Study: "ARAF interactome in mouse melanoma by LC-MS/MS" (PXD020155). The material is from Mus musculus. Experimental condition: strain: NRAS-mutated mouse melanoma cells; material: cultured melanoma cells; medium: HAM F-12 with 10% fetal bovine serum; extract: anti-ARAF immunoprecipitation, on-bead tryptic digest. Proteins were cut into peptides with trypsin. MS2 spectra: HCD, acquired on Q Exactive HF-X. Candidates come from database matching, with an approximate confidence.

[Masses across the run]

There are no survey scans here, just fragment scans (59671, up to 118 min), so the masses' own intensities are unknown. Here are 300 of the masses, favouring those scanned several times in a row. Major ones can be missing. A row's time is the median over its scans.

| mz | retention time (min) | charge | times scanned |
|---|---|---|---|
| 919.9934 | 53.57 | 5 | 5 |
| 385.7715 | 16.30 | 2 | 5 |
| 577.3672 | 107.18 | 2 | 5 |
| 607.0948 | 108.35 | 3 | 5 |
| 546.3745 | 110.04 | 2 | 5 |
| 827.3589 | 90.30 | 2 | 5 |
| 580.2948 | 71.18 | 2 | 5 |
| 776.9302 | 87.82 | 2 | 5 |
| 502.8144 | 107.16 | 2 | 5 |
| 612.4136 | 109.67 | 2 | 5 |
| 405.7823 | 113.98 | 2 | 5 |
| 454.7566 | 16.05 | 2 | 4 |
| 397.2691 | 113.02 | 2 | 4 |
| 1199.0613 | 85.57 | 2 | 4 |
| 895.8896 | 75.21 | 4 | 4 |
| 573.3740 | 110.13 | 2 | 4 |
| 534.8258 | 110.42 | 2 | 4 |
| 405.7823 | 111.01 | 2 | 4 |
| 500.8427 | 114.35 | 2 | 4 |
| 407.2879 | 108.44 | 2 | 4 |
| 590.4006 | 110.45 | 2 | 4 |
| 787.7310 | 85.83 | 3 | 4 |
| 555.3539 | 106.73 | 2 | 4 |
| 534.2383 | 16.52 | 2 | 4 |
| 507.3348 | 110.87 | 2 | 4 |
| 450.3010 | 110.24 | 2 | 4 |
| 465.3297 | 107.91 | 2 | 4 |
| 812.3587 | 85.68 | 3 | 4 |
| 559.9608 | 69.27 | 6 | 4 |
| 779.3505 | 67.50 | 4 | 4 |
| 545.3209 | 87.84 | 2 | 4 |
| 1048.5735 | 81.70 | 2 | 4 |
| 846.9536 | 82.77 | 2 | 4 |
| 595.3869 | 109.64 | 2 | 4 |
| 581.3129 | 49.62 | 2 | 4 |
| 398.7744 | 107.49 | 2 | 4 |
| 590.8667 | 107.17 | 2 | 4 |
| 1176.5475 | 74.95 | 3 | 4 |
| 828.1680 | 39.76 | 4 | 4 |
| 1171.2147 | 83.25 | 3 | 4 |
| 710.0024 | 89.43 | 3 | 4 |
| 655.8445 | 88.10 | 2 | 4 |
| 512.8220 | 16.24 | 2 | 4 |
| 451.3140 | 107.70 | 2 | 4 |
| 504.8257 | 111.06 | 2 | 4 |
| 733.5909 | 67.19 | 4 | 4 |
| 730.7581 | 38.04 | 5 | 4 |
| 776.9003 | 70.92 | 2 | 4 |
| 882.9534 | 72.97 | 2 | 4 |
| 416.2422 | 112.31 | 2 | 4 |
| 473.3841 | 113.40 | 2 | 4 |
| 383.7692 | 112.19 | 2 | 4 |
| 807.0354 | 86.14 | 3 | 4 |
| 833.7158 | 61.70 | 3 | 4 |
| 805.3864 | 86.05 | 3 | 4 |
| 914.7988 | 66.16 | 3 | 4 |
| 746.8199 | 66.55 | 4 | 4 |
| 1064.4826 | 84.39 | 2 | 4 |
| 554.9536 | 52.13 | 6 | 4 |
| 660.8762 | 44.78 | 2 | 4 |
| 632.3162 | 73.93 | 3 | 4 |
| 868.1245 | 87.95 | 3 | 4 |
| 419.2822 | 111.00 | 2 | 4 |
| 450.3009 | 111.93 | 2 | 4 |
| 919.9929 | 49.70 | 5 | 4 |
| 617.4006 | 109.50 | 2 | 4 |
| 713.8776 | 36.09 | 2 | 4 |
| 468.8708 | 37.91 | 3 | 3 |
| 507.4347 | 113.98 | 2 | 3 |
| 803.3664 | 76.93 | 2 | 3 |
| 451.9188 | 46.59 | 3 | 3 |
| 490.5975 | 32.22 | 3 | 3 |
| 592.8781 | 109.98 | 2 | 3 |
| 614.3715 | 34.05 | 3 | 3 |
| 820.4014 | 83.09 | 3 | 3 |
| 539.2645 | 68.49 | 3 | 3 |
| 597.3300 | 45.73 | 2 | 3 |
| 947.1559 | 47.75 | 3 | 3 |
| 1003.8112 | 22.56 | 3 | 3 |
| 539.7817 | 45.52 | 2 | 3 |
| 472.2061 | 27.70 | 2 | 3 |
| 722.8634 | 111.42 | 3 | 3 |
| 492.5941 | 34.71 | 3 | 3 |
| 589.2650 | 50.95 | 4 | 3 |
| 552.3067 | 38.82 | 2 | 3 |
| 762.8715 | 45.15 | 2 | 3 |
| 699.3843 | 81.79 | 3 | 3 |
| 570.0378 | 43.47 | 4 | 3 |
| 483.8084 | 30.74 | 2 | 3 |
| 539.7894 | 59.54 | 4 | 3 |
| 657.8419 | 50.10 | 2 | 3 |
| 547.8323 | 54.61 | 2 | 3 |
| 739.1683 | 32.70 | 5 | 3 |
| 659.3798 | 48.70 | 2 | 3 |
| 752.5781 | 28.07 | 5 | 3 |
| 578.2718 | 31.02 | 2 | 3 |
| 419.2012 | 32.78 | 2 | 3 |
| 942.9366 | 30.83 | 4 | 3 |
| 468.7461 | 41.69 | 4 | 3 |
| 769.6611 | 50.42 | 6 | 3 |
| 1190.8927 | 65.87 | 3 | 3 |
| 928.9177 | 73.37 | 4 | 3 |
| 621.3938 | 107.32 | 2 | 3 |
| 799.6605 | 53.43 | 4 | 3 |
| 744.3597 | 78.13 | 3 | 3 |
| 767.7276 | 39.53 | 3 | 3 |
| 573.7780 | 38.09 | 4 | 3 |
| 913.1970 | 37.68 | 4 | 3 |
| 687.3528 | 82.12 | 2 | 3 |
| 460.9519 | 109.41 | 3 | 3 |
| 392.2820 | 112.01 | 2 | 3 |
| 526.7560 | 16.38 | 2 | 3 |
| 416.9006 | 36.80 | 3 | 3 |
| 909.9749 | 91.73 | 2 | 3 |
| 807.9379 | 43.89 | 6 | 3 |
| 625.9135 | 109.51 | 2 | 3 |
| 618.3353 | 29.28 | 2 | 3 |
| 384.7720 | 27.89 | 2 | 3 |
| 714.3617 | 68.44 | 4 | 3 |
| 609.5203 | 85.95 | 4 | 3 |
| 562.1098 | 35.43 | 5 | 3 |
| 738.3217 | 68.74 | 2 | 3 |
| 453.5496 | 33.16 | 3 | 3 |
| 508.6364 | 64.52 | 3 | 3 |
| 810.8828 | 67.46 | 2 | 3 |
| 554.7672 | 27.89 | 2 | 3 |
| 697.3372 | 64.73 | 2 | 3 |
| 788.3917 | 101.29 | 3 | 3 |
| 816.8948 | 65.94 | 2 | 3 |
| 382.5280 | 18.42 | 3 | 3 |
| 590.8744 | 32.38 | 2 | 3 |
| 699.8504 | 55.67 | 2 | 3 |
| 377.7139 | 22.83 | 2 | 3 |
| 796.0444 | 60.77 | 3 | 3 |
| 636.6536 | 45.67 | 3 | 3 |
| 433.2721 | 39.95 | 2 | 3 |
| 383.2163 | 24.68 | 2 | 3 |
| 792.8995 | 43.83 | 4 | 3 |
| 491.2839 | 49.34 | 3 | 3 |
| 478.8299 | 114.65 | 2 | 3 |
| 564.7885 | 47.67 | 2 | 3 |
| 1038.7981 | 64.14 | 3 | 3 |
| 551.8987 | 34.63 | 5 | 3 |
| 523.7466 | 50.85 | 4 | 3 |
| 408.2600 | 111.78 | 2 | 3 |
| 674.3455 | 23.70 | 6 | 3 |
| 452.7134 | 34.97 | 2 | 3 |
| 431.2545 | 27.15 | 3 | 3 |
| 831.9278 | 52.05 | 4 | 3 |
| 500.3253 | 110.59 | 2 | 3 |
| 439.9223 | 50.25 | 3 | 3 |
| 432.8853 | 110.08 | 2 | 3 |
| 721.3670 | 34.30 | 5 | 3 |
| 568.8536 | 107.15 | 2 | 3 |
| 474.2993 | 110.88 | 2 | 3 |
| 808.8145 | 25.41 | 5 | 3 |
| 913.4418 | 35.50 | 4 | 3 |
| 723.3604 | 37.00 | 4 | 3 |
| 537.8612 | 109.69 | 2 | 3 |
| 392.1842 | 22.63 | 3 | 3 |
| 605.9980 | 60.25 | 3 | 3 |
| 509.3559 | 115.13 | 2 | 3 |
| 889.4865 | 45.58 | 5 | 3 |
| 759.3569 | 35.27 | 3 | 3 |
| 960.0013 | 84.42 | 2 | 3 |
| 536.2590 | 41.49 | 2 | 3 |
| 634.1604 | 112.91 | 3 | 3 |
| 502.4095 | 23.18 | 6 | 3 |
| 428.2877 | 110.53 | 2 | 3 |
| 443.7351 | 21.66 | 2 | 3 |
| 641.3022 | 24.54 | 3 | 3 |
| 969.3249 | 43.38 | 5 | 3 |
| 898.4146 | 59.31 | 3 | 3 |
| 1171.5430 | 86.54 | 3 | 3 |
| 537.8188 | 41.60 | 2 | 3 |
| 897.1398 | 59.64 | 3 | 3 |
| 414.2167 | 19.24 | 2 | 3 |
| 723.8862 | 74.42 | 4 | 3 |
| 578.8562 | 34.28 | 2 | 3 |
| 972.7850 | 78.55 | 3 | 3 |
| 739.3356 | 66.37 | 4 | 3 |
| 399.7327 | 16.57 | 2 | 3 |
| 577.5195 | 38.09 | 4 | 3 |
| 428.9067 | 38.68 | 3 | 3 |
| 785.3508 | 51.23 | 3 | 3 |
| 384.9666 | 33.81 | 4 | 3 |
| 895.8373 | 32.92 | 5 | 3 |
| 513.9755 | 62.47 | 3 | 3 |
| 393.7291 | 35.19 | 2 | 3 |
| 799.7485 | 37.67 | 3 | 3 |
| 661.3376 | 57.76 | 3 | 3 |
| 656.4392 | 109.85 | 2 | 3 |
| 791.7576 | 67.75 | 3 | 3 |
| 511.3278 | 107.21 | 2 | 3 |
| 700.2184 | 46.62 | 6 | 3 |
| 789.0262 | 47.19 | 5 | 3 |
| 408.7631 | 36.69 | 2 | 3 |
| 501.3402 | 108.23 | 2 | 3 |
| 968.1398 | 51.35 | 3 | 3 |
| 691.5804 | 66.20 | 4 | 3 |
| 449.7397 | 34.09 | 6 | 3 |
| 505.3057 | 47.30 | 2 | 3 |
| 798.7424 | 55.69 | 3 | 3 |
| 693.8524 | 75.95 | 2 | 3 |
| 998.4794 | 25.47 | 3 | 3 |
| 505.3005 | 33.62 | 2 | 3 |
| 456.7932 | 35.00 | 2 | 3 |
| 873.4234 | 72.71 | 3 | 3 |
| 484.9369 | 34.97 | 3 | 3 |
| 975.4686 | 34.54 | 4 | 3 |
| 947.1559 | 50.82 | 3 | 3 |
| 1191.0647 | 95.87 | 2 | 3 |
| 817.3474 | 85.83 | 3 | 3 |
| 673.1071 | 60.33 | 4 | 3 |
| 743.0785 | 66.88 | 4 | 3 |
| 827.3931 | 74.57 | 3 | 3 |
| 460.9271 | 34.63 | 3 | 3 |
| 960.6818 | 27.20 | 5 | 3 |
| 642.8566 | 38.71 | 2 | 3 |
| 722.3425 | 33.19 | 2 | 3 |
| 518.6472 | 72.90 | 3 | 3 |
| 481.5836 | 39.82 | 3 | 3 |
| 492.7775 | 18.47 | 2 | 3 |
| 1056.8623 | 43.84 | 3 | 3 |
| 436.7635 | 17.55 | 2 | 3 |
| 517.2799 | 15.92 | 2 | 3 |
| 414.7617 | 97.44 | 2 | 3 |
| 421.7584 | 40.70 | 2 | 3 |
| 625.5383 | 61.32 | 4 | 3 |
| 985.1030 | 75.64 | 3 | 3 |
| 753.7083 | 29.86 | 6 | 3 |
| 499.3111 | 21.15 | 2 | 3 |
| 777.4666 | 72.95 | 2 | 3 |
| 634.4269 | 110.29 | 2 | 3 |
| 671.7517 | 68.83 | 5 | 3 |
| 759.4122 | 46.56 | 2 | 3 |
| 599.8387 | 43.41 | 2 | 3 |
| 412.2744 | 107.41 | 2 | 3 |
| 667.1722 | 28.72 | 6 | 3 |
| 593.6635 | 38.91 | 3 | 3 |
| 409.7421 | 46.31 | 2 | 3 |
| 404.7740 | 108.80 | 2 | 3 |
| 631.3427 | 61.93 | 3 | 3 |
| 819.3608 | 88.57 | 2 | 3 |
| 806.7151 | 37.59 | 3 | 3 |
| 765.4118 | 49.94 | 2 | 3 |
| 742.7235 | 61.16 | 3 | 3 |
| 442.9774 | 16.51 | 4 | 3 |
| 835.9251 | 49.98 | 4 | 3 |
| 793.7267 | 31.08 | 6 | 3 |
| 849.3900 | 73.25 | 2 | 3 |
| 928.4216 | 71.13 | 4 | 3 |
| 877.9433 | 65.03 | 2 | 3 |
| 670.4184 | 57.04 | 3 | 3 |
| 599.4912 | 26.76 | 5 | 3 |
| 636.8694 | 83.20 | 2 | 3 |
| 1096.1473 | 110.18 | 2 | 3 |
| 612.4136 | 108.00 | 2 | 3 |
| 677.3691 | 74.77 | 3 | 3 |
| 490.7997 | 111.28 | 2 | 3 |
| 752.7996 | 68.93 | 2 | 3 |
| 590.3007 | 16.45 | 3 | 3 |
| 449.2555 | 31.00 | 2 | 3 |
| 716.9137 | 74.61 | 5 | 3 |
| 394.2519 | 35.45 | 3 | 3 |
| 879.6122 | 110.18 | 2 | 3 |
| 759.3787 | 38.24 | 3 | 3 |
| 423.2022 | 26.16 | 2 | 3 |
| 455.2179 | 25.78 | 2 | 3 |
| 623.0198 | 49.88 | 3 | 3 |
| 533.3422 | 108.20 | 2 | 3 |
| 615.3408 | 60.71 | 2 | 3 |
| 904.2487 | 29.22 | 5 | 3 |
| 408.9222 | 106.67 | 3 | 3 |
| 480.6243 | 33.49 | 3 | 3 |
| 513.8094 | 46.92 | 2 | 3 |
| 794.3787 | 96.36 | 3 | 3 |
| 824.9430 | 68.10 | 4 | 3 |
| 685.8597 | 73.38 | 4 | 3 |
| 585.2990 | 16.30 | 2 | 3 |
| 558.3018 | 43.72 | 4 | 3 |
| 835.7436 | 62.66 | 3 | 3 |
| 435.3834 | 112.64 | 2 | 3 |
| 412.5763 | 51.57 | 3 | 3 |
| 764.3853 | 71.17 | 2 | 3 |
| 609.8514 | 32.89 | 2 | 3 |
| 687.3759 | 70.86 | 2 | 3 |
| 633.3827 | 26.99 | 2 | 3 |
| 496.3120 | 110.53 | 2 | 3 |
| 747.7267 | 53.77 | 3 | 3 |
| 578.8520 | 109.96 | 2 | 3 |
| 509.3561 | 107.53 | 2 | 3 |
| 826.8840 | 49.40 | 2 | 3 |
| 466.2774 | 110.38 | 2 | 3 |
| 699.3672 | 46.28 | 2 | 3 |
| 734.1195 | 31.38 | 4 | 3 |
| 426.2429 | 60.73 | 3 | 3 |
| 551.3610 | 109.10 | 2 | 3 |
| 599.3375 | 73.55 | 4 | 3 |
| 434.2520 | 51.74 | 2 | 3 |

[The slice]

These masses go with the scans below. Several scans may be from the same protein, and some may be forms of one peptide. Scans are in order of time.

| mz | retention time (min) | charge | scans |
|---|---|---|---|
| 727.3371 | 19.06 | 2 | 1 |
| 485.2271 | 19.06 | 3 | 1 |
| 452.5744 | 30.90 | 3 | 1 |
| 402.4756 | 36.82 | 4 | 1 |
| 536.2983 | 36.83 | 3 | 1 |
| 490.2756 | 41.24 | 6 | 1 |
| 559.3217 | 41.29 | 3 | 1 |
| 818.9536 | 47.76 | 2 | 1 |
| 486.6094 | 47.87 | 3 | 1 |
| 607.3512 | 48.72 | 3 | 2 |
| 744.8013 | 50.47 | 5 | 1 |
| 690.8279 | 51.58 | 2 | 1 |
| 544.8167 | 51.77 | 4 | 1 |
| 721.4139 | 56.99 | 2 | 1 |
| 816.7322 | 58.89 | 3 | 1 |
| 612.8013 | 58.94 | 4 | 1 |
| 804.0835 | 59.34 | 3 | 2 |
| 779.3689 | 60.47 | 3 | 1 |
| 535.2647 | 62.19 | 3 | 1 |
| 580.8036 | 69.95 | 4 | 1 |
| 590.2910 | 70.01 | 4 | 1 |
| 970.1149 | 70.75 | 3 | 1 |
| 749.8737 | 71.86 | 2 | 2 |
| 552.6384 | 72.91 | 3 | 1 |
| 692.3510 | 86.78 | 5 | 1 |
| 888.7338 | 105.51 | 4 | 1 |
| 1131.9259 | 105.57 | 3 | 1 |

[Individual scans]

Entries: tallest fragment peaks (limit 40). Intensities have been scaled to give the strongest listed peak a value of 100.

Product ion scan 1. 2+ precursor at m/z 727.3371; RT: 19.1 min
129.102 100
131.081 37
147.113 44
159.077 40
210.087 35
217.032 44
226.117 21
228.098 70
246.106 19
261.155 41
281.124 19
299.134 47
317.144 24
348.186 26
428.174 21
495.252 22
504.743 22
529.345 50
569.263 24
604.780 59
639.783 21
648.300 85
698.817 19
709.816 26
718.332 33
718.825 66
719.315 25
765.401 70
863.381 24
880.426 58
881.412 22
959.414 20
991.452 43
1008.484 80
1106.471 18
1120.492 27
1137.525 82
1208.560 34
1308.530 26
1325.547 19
Identified fragments:
147.11  y1 +K
261.16  y2 +N
348.19  y3 +S
495.25  y4 +F
765.40  y6 +NR
880.43  y7 +D
1008.48  y8 +Q
504.74  y8++
1137.53  y9 +E
569.26  y9++
1208.56  y10 +A
604.78  y10++
648.30  y11++ +S
698.82  y12++ +T
159.08  b2 +GT
246.11  b3 +S
317.14  b4 +A
959.41  b9
1106.47  b10 +F
129.10  y1-H2O
991.45  y8-NH3
1120.49  y9-NH3
639.78  y11-NH3++
228.10  b3-H2O
299.13  b4-H2O
428.17  b5-H2O
131.08  a2
718.33  precursor-H2O++
718.83  precursor-NH3++
Rank 1: GTSAEQDNRFSNK - very strong
From: Serine/arginine repetitive matrix protein 1 (Srrm1, Q52KI8)

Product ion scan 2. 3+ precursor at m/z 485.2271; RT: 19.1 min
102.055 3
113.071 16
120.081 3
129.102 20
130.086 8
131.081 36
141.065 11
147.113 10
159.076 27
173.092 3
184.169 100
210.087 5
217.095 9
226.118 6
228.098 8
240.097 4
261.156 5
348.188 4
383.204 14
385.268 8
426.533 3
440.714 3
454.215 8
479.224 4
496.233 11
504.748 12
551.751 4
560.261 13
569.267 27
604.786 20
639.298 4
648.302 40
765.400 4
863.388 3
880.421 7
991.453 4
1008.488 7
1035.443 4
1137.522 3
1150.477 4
The same neutral mass as scan 1, in a different charge state and at about the same time. Recurring here: scan 1's y6, y7, y8, y8++, y9, y9++, y10++ and y11++.
Identified fragments:
147.11  y1 +K
261.16  y2 +N
131.08  y2++
348.19  y3 +S
765.40  y6 +NRF
383.20  y6++
880.42  y7 +D
440.71  y7++
1008.49  y8 +Q
504.75  y8++
1137.52  y9 +E
569.27  y9++
604.79  y10++ +A
648.30  y11++ +S
159.08  b2 +GT
129.10  y1-H2O
130.09  y1-NH3
991.45  y8-NH3
496.23  y8-NH3++
560.26  y9-H2O++
639.30  y11-H2O++
141.07  b2-H2O
228.10  b3-H2O
479.22  precursor-H2O+++
102.06  immonium E
120.08  immonium F
Rank 1: GTSAEQDNRFSNK - very strong
From: Serine/arginine repetitive matrix protein 1 (Srrm1, Q52KI8)

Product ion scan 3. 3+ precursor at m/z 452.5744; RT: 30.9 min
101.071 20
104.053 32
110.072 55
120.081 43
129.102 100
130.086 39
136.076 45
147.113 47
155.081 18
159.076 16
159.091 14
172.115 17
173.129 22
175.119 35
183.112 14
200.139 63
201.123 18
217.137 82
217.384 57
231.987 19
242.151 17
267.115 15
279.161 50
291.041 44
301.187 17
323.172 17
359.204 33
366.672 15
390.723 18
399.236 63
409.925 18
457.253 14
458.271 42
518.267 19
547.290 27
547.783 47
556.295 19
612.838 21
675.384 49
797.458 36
Identified fragments:
175.12  y1 +R
359.20  y3 +SP
458.27  y4 +V
797.46  y7 +PNK
399.24  y7++
556.30  y10++ +QAD
612.84  y11++ +L
390.72  y7-NH3++
547.29  y10-H2O++
547.78  y10-NH3++
217.14  a2
101.07  immonium Q
104.05  immonium M
Rank 1: MLQADPNKVSPR - very strong
From: RNA-splicing ligase RtcB homolog (Rtcb, Q99LF4)

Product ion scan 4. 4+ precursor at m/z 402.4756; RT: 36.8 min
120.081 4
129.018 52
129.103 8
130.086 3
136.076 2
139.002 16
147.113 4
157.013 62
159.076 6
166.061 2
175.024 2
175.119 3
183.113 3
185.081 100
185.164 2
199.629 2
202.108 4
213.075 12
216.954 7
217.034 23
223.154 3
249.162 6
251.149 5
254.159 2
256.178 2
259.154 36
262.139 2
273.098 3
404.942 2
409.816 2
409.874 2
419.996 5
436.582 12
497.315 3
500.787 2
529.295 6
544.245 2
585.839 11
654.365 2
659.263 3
Identified fragments:
147.11  y1 +K
497.32  y4 +PRP
249.16  y4++
500.79  y8++
529.30  y9++ +G
585.84  y10++ +L
654.37  y11++ +H
436.58  y11+++
129.10  y1-H2O
130.09  y1-NH3
159.08  a2
120.08  immonium F
Rank 1: DALHLGFAREPRPK - strong
From: mRNA decay activator protein ZFP36L2 (Zfp36l2, P23949)

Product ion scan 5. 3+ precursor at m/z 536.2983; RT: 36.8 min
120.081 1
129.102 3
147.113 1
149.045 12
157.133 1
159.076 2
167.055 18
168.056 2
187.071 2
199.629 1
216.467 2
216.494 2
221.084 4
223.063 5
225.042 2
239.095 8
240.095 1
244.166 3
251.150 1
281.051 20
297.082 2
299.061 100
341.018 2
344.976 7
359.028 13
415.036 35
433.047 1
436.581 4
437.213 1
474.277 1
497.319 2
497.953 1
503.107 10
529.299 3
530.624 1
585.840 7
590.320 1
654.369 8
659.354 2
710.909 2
Same neutral mass as scan 4, in a different charge state and at about the same time. The peaks in common include that scan's y1, y4, y9++, y10++, y11++ and y11+++.
Identified fragments:
147.11  y1 +K
244.17  y2 +P
497.32  y4 +PR
529.30  y9++
585.84  y10++ +L
654.37  y11++ +H
436.58  y11+++
710.91  y12++ +L
474.28  y12+++
497.95  y13+++ +A
187.07  b2 +DA
437.21  b4 +LH
129.10  y1-H2O
159.08  a2
530.62  precursor-NH3+++
120.08  immonium F
Rank 1: DALHLGFAREPRPK - strong
From: mRNA decay activator protein ZFP36L2 (Zfp36l2, P23949)

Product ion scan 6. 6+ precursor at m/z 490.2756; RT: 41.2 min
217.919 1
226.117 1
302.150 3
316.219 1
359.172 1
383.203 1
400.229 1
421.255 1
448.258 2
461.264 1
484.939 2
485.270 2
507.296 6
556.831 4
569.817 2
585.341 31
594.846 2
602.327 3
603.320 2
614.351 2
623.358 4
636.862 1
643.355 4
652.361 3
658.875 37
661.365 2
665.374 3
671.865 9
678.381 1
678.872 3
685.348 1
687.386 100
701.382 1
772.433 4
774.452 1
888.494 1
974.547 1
Identified fragments: none made
Rank 1: none found

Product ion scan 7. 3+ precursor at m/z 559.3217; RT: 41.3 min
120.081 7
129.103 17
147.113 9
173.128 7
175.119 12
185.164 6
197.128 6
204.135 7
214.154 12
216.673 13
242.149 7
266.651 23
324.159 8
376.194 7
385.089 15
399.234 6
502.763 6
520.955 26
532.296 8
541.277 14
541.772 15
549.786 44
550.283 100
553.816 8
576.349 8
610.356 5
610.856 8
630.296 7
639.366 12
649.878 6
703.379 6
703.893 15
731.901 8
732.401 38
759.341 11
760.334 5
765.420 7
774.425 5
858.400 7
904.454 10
Identified fragments:
147.11  y1 +K
204.14  y2 +G
639.37  y12++
703.89  y13++ +E
399.23  b3 +IRE
576.35  b10++
649.88  b11++ +F
765.42  b14++ +SSG
129.10  y1-H2O
120.08  immonium F
Rank 1: IREPRTTALIFSSGK - strong
From: TATA-box-binding protein (Tbp, P29037) (or a close relative)

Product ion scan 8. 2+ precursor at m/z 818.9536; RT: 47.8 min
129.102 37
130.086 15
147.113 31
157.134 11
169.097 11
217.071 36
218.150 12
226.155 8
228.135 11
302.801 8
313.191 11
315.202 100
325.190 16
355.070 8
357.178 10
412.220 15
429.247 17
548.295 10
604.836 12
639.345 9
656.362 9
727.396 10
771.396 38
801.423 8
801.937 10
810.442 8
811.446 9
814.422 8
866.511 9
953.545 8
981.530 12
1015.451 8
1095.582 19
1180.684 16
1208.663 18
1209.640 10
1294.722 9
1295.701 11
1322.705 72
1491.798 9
Identified fragments:
147.11  y1 +K
218.15  y2 +A
315.20  y3 +P
429.25  y4 +N
866.51  y8
771.40  b7
981.53  b9 +PL
1095.58  b10 +N
548.30  b10++
1208.66  b11 +L
604.84  b11++
1322.71  b12 +N
130.09  y1-NH3
412.22  y4-NH3
639.35  y6-NH3
129.10  a2
953.55  a9
810.44  precursor-NH3++
169.10  int. PA
228.14  int. LN
325.19  int. PLN
Rank 1: GVREVTEPLNLNPAK - very strong
From: N-acylneuraminate cytidylyltransferase (Cmas, Q99KK2)

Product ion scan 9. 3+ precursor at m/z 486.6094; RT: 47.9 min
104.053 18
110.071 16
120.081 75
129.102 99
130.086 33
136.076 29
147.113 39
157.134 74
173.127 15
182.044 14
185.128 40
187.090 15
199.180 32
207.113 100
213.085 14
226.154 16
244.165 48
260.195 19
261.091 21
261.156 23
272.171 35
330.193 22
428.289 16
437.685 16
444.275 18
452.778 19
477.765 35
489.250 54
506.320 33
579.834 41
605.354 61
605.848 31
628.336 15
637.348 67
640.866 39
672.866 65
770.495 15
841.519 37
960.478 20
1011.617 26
Identified fragments:
147.11  y1 +K
244.17  y2 +P
770.50  y7
841.52  y8 +A
1011.62  y10 +GI
506.32  y10++
579.83  y11++ +M(+15.99)
637.35  y12++ +D
672.87  y13++ +A
185.13  b2 +LA
129.10  y1-H2O
130.09  y1-NH3
226.15  y2-H2O
628.34  y12-H2O++
640.87  y13-CH4SO++
157.13  a2
104.05  immonium M
Rank 1: LADM(+15.99)GIAIRVASPK - very strong
From: RNA-splicing ligase RtcB homolog (Rtcb, Q99LF4)

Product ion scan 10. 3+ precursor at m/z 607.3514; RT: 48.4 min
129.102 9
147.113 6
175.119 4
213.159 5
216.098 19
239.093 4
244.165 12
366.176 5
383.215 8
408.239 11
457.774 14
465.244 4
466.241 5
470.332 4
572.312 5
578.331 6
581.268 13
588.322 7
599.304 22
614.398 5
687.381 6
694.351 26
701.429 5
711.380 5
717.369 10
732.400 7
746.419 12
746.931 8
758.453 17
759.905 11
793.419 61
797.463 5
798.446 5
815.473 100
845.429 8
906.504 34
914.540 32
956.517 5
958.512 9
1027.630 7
Identified fragments:
147.11  y1 +K
244.17  y2 +P
614.40  y5 +TRI
701.43  y6 +S
758.45  y7 +G
815.47  y8 +G
408.24  y8++
914.54  y9 +V
457.77  y9++
1027.63  y10 +L
216.10  b2 +SQ
466.24  b4 +IH
581.27  b5 +D
694.35  b6 +I
793.42  b7 +V
906.50  b8 +L
732.40  b14++
129.10  y1-H2O
797.46  y8-H2O
798.45  y8-NH3
213.16  int. IV
366.18  int. IHD
465.24  int. HDIV
Rank 1: SQIHDIVLVGGSTRIPK - very strong
From: Heat shock cognate 71 kDa protein (Hspa8, P63017)
Probably co-isolated: QELQEWVQR, 2+, precursor 608.31. Ions: y1 175.12, y4 588.32, y5 717.37, y6 845.43, y7 958.51

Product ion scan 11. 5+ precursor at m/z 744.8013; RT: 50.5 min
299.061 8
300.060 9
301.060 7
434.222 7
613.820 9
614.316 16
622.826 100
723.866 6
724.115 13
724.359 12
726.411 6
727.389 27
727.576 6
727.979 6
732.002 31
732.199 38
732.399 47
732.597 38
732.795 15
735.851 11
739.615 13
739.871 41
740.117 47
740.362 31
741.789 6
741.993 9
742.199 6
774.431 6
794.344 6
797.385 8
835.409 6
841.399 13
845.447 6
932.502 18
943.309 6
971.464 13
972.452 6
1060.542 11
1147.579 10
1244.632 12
Identified fragments: none made
Rank 1: no peptide assigned

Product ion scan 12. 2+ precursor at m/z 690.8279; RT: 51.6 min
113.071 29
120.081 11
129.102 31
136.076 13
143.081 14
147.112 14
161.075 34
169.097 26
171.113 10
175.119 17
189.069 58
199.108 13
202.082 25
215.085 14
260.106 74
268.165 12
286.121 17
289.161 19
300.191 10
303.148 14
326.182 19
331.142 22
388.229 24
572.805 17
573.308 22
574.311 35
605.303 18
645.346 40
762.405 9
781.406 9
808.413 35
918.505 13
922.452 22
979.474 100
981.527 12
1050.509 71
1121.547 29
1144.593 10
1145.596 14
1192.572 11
Identified fragments:
175.12  y1 +R
289.16  y2 +N
388.23  y3 +V
574.31  y4 +W
645.35  y5 +A
808.41  y6 +Y
922.45  y7 +N
979.47  y8 +G
1050.51  y9 +A
1121.55  y10 +A
189.07  b2 +GM
260.11  b3 +A
331.14  b4 +A
161.08  a2
303.15  a4
143.08  int. AA
136.08  immonium Y
Rank 1: GMAAAGNYAWVNR - very strong
From: RNA-splicing ligase RtcB homolog (Rtcb, Q99LF4)

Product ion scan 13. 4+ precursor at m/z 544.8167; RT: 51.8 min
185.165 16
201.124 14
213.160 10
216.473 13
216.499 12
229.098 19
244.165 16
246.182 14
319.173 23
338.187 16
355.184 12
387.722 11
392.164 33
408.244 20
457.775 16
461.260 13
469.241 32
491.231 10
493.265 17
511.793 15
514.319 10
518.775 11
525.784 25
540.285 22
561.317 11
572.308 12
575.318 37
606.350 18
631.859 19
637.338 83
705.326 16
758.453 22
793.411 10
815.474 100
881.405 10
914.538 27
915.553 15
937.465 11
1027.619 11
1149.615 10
Compared with scan 10, the neutral mass is about 356.21 Da heavier. Shared peaks include scan 10's y2, y7, y8, y8++, y9, y9++ and y10. Moved by the same mass: scan 10's b2 to 572.31 (b5 here), b5 to 937.47 (b8 here), b7 to 1149.62 (b10 here).
Identified fragments:
244.17  y2 +PK
758.45  y7
815.47  y8 +G
408.24  y8++
914.54  y9 +V
457.78  y9++
1027.62  y10 +L
514.32  y10++
572.31  b5
937.47  b8 +IHD
469.24  b8++
525.78  b9++ +I
1149.62  b10 +V
575.32  b10++
631.86  b11++ +L
201.12  a2
185.17  int. IV-CO
213.16  int. IV
Rank 1: LDKSQIHDIVLVGGSTRIPK - strong
From: Heat shock cognate 71 kDa protein (Hspa8, P63017)

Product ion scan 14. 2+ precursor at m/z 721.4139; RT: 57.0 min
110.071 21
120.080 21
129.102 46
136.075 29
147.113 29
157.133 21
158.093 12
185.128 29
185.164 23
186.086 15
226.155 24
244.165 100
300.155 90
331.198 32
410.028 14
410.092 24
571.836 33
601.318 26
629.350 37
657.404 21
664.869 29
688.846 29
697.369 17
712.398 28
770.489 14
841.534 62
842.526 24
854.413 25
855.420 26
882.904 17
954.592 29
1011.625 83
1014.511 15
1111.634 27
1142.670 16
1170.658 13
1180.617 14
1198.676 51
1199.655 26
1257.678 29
Relative to scan 9, the neutral mass is about 15.99 Da lighter. Recurring here: scan 9's b2, y1, y2, y7, y8 and y10. Moved by the same mass, divided by the ion's charge: that scan's y11++ to 571.84, y12++ to 629.35, y13++ to 664.87.
Identified fragments:
147.11  y1 +K
244.17  y2 +P
331.20  y3 +S
657.40  y6 +RVA
770.49  y7 +I
841.53  y8 +A
1011.63  y10 +GI
1142.67  y11 +M
571.84  y11++
629.35  y12++ +D
664.87  y13++ +A
185.13  b2 +LA
300.16  b3 +D
1111.63  b11
1198.68  b12 +S
129.10  y1-H2O
226.16  y2-H2O
157.13  a2
1170.66  a12
712.40  precursor-H2O++
Rank 1: LADMGIAIRVASPK - very strong
From: RNA-splicing ligase RtcB homolog (Rtcb, Q99LF4)

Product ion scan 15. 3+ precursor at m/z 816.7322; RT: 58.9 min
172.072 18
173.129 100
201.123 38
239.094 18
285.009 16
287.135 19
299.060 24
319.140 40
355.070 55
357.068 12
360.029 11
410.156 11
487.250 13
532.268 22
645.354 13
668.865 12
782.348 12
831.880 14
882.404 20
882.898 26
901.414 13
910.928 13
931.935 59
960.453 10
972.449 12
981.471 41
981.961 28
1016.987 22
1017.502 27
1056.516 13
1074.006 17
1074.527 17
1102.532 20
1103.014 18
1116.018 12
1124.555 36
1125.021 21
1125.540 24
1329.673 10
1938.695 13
Identified fragments:
782.35  y13++
831.88  y14++ +V
882.40  y15++ +T
931.94  y16++ +V
981.47  y17++ +V
1016.99  y18++ +A
1074.01  y19++ +N
201.12  b2 +TV
487.25  b5 +TNA
1116.02  y20-NH3++
173.13  a2
287.14  int. TNA
882.90  y15++ 13C
Rank 1: TVTNAVVTVPAYFNDSQRQATK and a calcium ion in place of two protons (+37.947 Da), position not fixed by the fragments - weak
From: Heat shock cognate 71 kDa protein (Hspa8, P63017), if the peptide is right

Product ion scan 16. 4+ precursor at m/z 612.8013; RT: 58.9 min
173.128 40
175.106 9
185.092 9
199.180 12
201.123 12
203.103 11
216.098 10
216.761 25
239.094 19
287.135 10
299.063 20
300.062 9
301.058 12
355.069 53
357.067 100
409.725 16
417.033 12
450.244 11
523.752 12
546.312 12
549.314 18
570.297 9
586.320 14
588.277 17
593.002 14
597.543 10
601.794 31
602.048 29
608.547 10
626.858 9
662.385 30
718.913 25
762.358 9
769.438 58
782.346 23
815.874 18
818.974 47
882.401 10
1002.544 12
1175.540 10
Identified fragments:
409.73  y7++
782.35  y13++
882.40  y15++ +TV
201.12  b2 +TV
586.32  b6
173.13  a2
608.55  precursor-NH3++++
Rank 1: TVTNAVVTVPAYFNDSQRQATK and a calcium ion in place of two protons (+37.947 Da), position not fixed by the fragments - weak
From: Heat shock cognate 71 kDa protein (Hspa8, P63017), if the peptide is right

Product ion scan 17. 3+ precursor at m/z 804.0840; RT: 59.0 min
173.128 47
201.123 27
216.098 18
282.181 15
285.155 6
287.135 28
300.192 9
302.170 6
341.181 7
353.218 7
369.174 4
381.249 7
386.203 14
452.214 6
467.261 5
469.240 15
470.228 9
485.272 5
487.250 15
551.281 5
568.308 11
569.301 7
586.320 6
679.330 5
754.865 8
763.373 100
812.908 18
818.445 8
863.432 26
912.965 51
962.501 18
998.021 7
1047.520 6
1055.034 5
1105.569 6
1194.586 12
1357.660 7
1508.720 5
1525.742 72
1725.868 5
Identified fragments:
818.45  y7
1047.52  y9 +ND
1194.59  y10 +F
1357.66  y11 +Y
679.33  y11++
1525.74  y13 +PA
763.37  y13++
812.91  y14++ +V
1725.87  y15 +T
863.43  y15++
912.97  y16++ +V
962.50  y17++ +V
998.02  y18++ +A
1055.03  y19++ +N
1105.57  y20++ +T
201.12  b2 +TV
302.17  b3 +T
487.25  b5 +NA
586.32  b6 +V
1508.72  y13-NH3
754.87  y13-NH3++
469.24  b5-H2O
470.23  b5-NH3
568.31  b6-H2O
173.13  a2
216.10  int. TN
282.18  int. VVT-H2O
285.16  int. NAV
287.14  int. TNA
300.19  int. VVT
386.20  int. VTNA
Rank 1: TVTNAVVTVPAYFNDSQRQATK - very strong
From: Heat shock cognate 71 kDa protein (Hspa8, P63017)

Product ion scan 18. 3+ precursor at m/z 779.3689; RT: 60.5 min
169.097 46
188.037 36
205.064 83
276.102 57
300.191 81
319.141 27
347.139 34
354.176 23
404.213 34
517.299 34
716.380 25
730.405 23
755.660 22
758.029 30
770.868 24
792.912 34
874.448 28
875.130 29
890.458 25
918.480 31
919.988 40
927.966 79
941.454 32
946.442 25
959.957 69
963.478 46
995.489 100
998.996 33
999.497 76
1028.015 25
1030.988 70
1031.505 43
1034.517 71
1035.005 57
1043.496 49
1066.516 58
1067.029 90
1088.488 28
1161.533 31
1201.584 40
Identified fragments:
792.91  y13++
874.45  y14++ +Y
959.96  y16++ +GN
995.49  y17++ +A
1066.52  y19++ +AA
205.06  b2 +GM(+15.99)
276.10  b3 +A
347.14  b4 +A
1030.99  b19++
941.45  y8-NH3
927.97  y16-CH4SO++
354.18  b5-CH4SO
Rank 1: GM(+15.99)AAAGNYAWVNRSSM(+15.99)TFLTR - strong
From: RNA-splicing ligase RtcB homolog (Rtcb, Q99LF4)

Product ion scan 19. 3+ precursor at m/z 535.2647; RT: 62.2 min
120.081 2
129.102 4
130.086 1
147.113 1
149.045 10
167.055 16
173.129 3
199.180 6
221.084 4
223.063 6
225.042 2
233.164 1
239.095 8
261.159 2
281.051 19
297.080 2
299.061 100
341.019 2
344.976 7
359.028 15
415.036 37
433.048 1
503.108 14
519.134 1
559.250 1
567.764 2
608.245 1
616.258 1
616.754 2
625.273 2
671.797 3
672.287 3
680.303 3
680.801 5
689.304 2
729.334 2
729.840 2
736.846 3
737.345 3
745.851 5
Identified fragments:
147.11  y1 +K
261.16  y2 +N
567.76  y9++
625.27  y10++ +D
689.30  y11++ +Q
745.85  y12++ +L
729.33  b12++
129.10  y1-H2O
130.09  y1-NH3
559.25  y9-NH3++
680.30  y11-H2O++
680.80  y11-NH3++
736.85  y12-H2O++
737.35  y12-NH3++
199.18  a2
120.08  immonium F
729.84  b12++ 13C
Rank 1: LLQDFFNGKELNK + a calcium ion in place of two protons (+37.947 Da) (site open) - weak
From: Heat shock cognate 71 kDa protein (Hspa8, P63017) (or a close relative), if the peptide is right

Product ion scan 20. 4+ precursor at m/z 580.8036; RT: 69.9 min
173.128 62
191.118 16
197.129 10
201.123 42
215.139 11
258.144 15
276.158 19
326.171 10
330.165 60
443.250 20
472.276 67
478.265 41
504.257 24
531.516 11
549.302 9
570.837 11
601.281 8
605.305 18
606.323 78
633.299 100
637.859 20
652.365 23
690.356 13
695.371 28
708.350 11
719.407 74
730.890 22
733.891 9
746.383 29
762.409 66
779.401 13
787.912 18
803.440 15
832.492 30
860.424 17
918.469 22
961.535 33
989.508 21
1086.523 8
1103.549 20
Identified fragments:
276.16  y2 +EK
472.28  y4 +PV
637.86  y11++
695.37  y12++ +D
730.89  y13++ +A
787.91  y14++ +N
606.32  y16+++ +EL
504.26  b4
633.30  b5 +E
746.38  b6 +L
860.42  b7 +N
258.14  y2-H2O
779.40  y14-NH3++
605.31  a5
197.13  int. PV
215.14  int. TL
326.17  int. LDP
Rank 1: ARFEELNADLFRGTLDPVEK - strong
From: Heat shock cognate 71 kDa protein (Hspa8, P63017)
Probably co-isolated: SLEIIGAPFSK, 2+, precursor 581.33. Ions: b2 201.12, b3 330.17, b4 443.25, y4 478.27, y5 549.30, y7 719.41, y8 832.49, y9 961.54

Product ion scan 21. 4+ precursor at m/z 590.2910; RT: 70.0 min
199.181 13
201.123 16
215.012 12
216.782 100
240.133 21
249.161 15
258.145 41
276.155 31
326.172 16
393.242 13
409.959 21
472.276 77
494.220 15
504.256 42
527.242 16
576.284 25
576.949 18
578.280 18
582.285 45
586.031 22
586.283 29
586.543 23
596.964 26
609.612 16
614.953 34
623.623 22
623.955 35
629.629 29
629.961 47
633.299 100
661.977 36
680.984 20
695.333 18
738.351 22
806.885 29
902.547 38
Identified fragments:
276.16  y2 +EK
472.28  y4 +PV
806.89  y14++
504.26  b4
633.30  b5 +E
629.63  b16+++
661.98  b17+++ +P
258.15  y2-H2O
586.03  precursor-NH3++++
326.17  int. LDP
586.28  precursor-NH3++++ 13C
629.96  b16+++ 13C
Rank 1: ARFEELNADLFRGTLDPVEK with a calcium ion in place of two protons (+37.947 Da) (unlocalised) - weak
From: Heat shock cognate 71 kDa protein (Hspa8, P63017), if the peptide is right

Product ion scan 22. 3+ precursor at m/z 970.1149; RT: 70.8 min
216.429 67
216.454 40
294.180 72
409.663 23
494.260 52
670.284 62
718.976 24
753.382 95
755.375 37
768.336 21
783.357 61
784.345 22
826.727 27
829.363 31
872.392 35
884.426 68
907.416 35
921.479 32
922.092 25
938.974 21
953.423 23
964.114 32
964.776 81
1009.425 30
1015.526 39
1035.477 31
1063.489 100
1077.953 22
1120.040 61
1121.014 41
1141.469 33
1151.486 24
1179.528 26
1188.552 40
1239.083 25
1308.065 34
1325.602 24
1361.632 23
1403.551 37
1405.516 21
Identified fragments:
294.18  y2 +FK
494.26  y4 +AE
753.38  y12++
884.43  y14++ +FD
1063.49  y18++
1120.04  y19++ +L
1188.55  y20++ +H
1239.08  y21++ +T
907.42  y24+++ +AGD
670.28  b7
783.36  b8 +L
1141.47  b12
1403.55  b14 +FD
1009.43  b19++
1077.95  b20++ +H
1151.49  b21++ +F
1308.07  b24++ +IAE
1179.53  y20-H2O++
964.11  precursor-H2O+++
Rank 1: STAGDTHLGGEDFDNRMVNHFIAEFK - strong
From: Heat shock cognate 71 kDa protein (Hspa8, P63017)

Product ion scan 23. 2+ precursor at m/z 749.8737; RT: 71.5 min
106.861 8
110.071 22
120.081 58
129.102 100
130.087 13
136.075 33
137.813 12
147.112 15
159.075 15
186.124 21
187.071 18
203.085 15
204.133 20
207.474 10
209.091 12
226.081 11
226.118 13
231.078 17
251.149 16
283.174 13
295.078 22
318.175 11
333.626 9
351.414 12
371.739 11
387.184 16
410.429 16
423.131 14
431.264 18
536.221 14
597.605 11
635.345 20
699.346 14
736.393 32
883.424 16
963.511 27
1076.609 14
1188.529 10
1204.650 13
Identified fragments:
147.11  y1 +K
204.13  y2 +G
318.18  y3 +N
431.26  y4 +L
635.35  y6 +GF
736.39  y7 +T
963.51  y9 +NL
1076.61  y10 +I
1204.65  y11 +Q
295.08  b2 +M(+15.99)M(+15.99)
423.13  b3 +Q
536.22  b4 +I
129.10  y1-H2O
130.09  y1-NH3
186.12  y2-H2O
231.08  b2-CH4SO
699.35  b6-CH4SO
120.08  immonium F
Rank 1: M(+15.99)M(+15.99)QINLTGFLNGK - very strong
From: Serine/arginine repetitive matrix protein 1 (Srrm1, Q52KI8)

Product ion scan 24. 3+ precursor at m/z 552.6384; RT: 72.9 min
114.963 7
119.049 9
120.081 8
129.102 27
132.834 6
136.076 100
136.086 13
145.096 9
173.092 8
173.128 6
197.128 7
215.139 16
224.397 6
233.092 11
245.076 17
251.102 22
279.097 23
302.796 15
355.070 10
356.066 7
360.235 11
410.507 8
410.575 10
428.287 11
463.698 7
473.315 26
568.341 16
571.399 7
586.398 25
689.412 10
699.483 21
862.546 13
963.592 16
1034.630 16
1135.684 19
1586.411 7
Identified fragments:
360.24  y3 +GRK
473.32  y4 +L
586.40  y5 +L
699.48  y6 +L
862.55  y7 +Y
963.59  y8 +T
1034.63  y9 +A
1135.68  y10 +T
568.34  y10++
689.41  y12++ +EI
279.10  b2 +YD
129.10  y1-H2O
251.10  a2
145.10  int. TA-CO
173.09  int. TA
197.13  int. IT-H2O
215.14  int. IT
245.08  int. DE
136.08  immonium Y
Rank 1: YDEITATYLLLGRK - very strong
From: MAP/microtubule affinity-regulating kinase 3 (Mark3, Q03141)

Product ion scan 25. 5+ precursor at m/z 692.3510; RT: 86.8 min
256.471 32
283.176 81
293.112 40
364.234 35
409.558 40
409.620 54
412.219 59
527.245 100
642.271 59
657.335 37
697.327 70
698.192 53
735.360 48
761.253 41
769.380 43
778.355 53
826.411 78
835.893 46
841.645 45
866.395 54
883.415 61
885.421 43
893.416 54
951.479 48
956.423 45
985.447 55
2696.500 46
Identified fragments: none made
Rank 1: unknown

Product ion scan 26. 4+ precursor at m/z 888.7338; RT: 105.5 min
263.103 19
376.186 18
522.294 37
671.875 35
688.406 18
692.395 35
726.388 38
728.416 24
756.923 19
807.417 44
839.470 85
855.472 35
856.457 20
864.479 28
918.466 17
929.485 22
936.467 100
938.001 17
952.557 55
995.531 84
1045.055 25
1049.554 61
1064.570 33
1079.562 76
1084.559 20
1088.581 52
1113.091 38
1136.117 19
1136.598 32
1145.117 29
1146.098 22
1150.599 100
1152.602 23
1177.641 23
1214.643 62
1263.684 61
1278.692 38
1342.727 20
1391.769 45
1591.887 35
Identified fragments:
522.29  y4
692.40  y6 +GI
807.42  y7 +D
936.47  y8 +E
1049.55  y9 +I
1150.60  y10 +T
1263.68  y11 +L
1342.73  b12
671.88  b12++
728.42  b13++ +L
756.92  b14++ +G
864.48  b17++ +GGT
938.00  b18++ +F
995.53  b19++ +D
1045.06  b20++ +V
1088.58  b21++ +S
1145.12  b22++ +I
918.47  y8-H2O
855.47  b17-H2O++
929.49  b18-NH3++
1079.56  b21-H2O++
1136.12  b22-H2O++
1136.60  b22-NH3++
263.10  int. FD
376.19  int. IFD
Rank 1: KVGAERNVLIFDLGGGTFDVSILTIEDGIFEVK - strong
From: Heat shock cognate 71 kDa protein (Hspa8, P63017)

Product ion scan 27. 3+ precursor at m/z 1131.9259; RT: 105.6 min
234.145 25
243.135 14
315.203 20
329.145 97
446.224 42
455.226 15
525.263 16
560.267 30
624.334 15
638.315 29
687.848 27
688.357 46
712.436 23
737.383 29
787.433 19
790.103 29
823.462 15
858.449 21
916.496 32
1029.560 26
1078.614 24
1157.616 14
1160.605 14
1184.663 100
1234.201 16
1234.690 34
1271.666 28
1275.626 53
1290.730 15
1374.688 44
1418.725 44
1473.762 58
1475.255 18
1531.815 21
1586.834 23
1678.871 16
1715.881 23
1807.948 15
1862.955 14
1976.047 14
Identified fragments:
234.15  y2 +SK
446.22  y4 +PD
560.27  y5 +N
688.36  y6 +K
787.43  y7 +V
1029.56  y9 +LE
1157.62  y10 +Q
1271.67  y11 +N
1418.73  y12 +F
1531.82  y13 +I
1678.87  y14 +F
1807.95  y15 +E
712.44  b6
1160.61  b10
1275.63  b11 +D
638.32  b11++
1374.69  b12 +V
687.85  b12++
1473.76  b13 +V
737.38  b13++
1586.83  b14 +I
1715.88  b15 +E
858.45  b15++
1862.96  b16 +F
1976.05  b17 +I
243.14  int. EI
455.23  int. KNPD
Rank 1: RVTEILGFEDDVVIEFIFNQLEVKNPDSK - very strong
From: Serine/arginine repetitive matrix protein 1 (Srrm1, Q52KI8)

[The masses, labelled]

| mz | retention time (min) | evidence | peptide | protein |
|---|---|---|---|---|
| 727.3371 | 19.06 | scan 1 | GTSAEQDNRFSNK | Srrm1 |
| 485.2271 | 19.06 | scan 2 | GTSAEQDNRFSNK | Srrm1 |
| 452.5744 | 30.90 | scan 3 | MLQADPNKVSPR | Rtcb |
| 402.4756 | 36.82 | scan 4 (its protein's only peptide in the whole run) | DALHLGFAREPRPK | Zfp36l2 (rests on one peptide) |
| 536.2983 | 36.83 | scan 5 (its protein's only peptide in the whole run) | DALHLGFAREPRPK | Zfp36l2 (rests on one peptide) |
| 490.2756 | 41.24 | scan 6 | not assigned | - |
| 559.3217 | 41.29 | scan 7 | IREPRTTALIFSSGK | Tbp (or a close relative) |
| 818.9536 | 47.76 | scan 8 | GVREVTEPLNLNPAK | Cmas |
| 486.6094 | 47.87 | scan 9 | LADM(+15.99)GIAIRVASPK | Rtcb |
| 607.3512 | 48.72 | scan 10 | SQIHDIVLVGGSTRIPK | Hspa8 |
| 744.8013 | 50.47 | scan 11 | not assigned | - |
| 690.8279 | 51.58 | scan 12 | GMAAAGNYAWVNR | Rtcb |
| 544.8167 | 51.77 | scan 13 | LDKSQIHDIVLVGGSTRIPK | Hspa8 |
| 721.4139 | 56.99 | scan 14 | LADMGIAIRVASPK | Rtcb |
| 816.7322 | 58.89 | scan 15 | TVTNAVVTVPAYFNDSQRQATK plus a calcium ion in place of two protons (+37.947 Da), site not determined (only a guess) | Hspa8, if the peptide is right |
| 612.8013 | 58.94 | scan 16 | TVTNAVVTVPAYFNDSQRQATK plus a calcium ion in place of two protons (+37.947 Da), site not determined (only a guess) | Hspa8, if the peptide is right |
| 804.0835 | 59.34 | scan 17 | TVTNAVVTVPAYFNDSQRQATK | Hspa8 |
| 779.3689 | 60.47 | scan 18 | GM(+15.99)AAAGNYAWVNRSSM(+15.99)TFLTR | Rtcb |
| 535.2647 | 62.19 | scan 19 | LLQDFFNGKELNK with a calcium ion in place of two protons (+37.947 Da) (unlocalised) (only a guess) | Hspa8 (or a close relative), if the peptide is right |
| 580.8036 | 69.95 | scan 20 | ARFEELNADLFRGTLDPVEK | Hspa8 |
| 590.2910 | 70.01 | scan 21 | ARFEELNADLFRGTLDPVEK plus a calcium ion in place of two protons (+37.947 Da), site not determined (only a guess) | Hspa8, if the peptide is right |
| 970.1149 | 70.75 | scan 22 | STAGDTHLGGEDFDNRMVNHFIAEFK | Hspa8 |
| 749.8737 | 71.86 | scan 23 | M(+15.99)M(+15.99)QINLTGFLNGK | Srrm1 |
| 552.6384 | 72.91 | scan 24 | YDEITATYLLLGRK | Mark3 |
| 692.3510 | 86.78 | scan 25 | not assigned | - |
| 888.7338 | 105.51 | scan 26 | KVGAERNVLIFDLGGGTFDVSILTIEDGIFEVK | Hspa8 |
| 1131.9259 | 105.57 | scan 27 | RVTEILGFEDDVVIEFIFNQLEVKNPDSK | Srrm1 |

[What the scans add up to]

- Scans 1, 2, 23 and 27: 3 peptides of Serine/arginine repetitive matrix protein 1 (Srrm1, Q52KI8). These scans cover residues 8-20 and 55-96 of its 946 residues.
- Scans 3, 9, 12, 14 and 18: 4 peptides of RNA-splicing ligase RtcB homolog (Rtcb, Q99LF4). These scans cover residues 199-210, 309-329 and 452-465 of its 505 residues.
- Scans 10, 13, 17, 20, 22 and 26: 6 peptides of Heat shock cognate 71 kDa protein (Hspa8, P63017). These scans cover residues 138-159, 188-246, 300-319 and 326-345 of its 646 residues. Scans 15, 16, 19 and 21 may belong here too.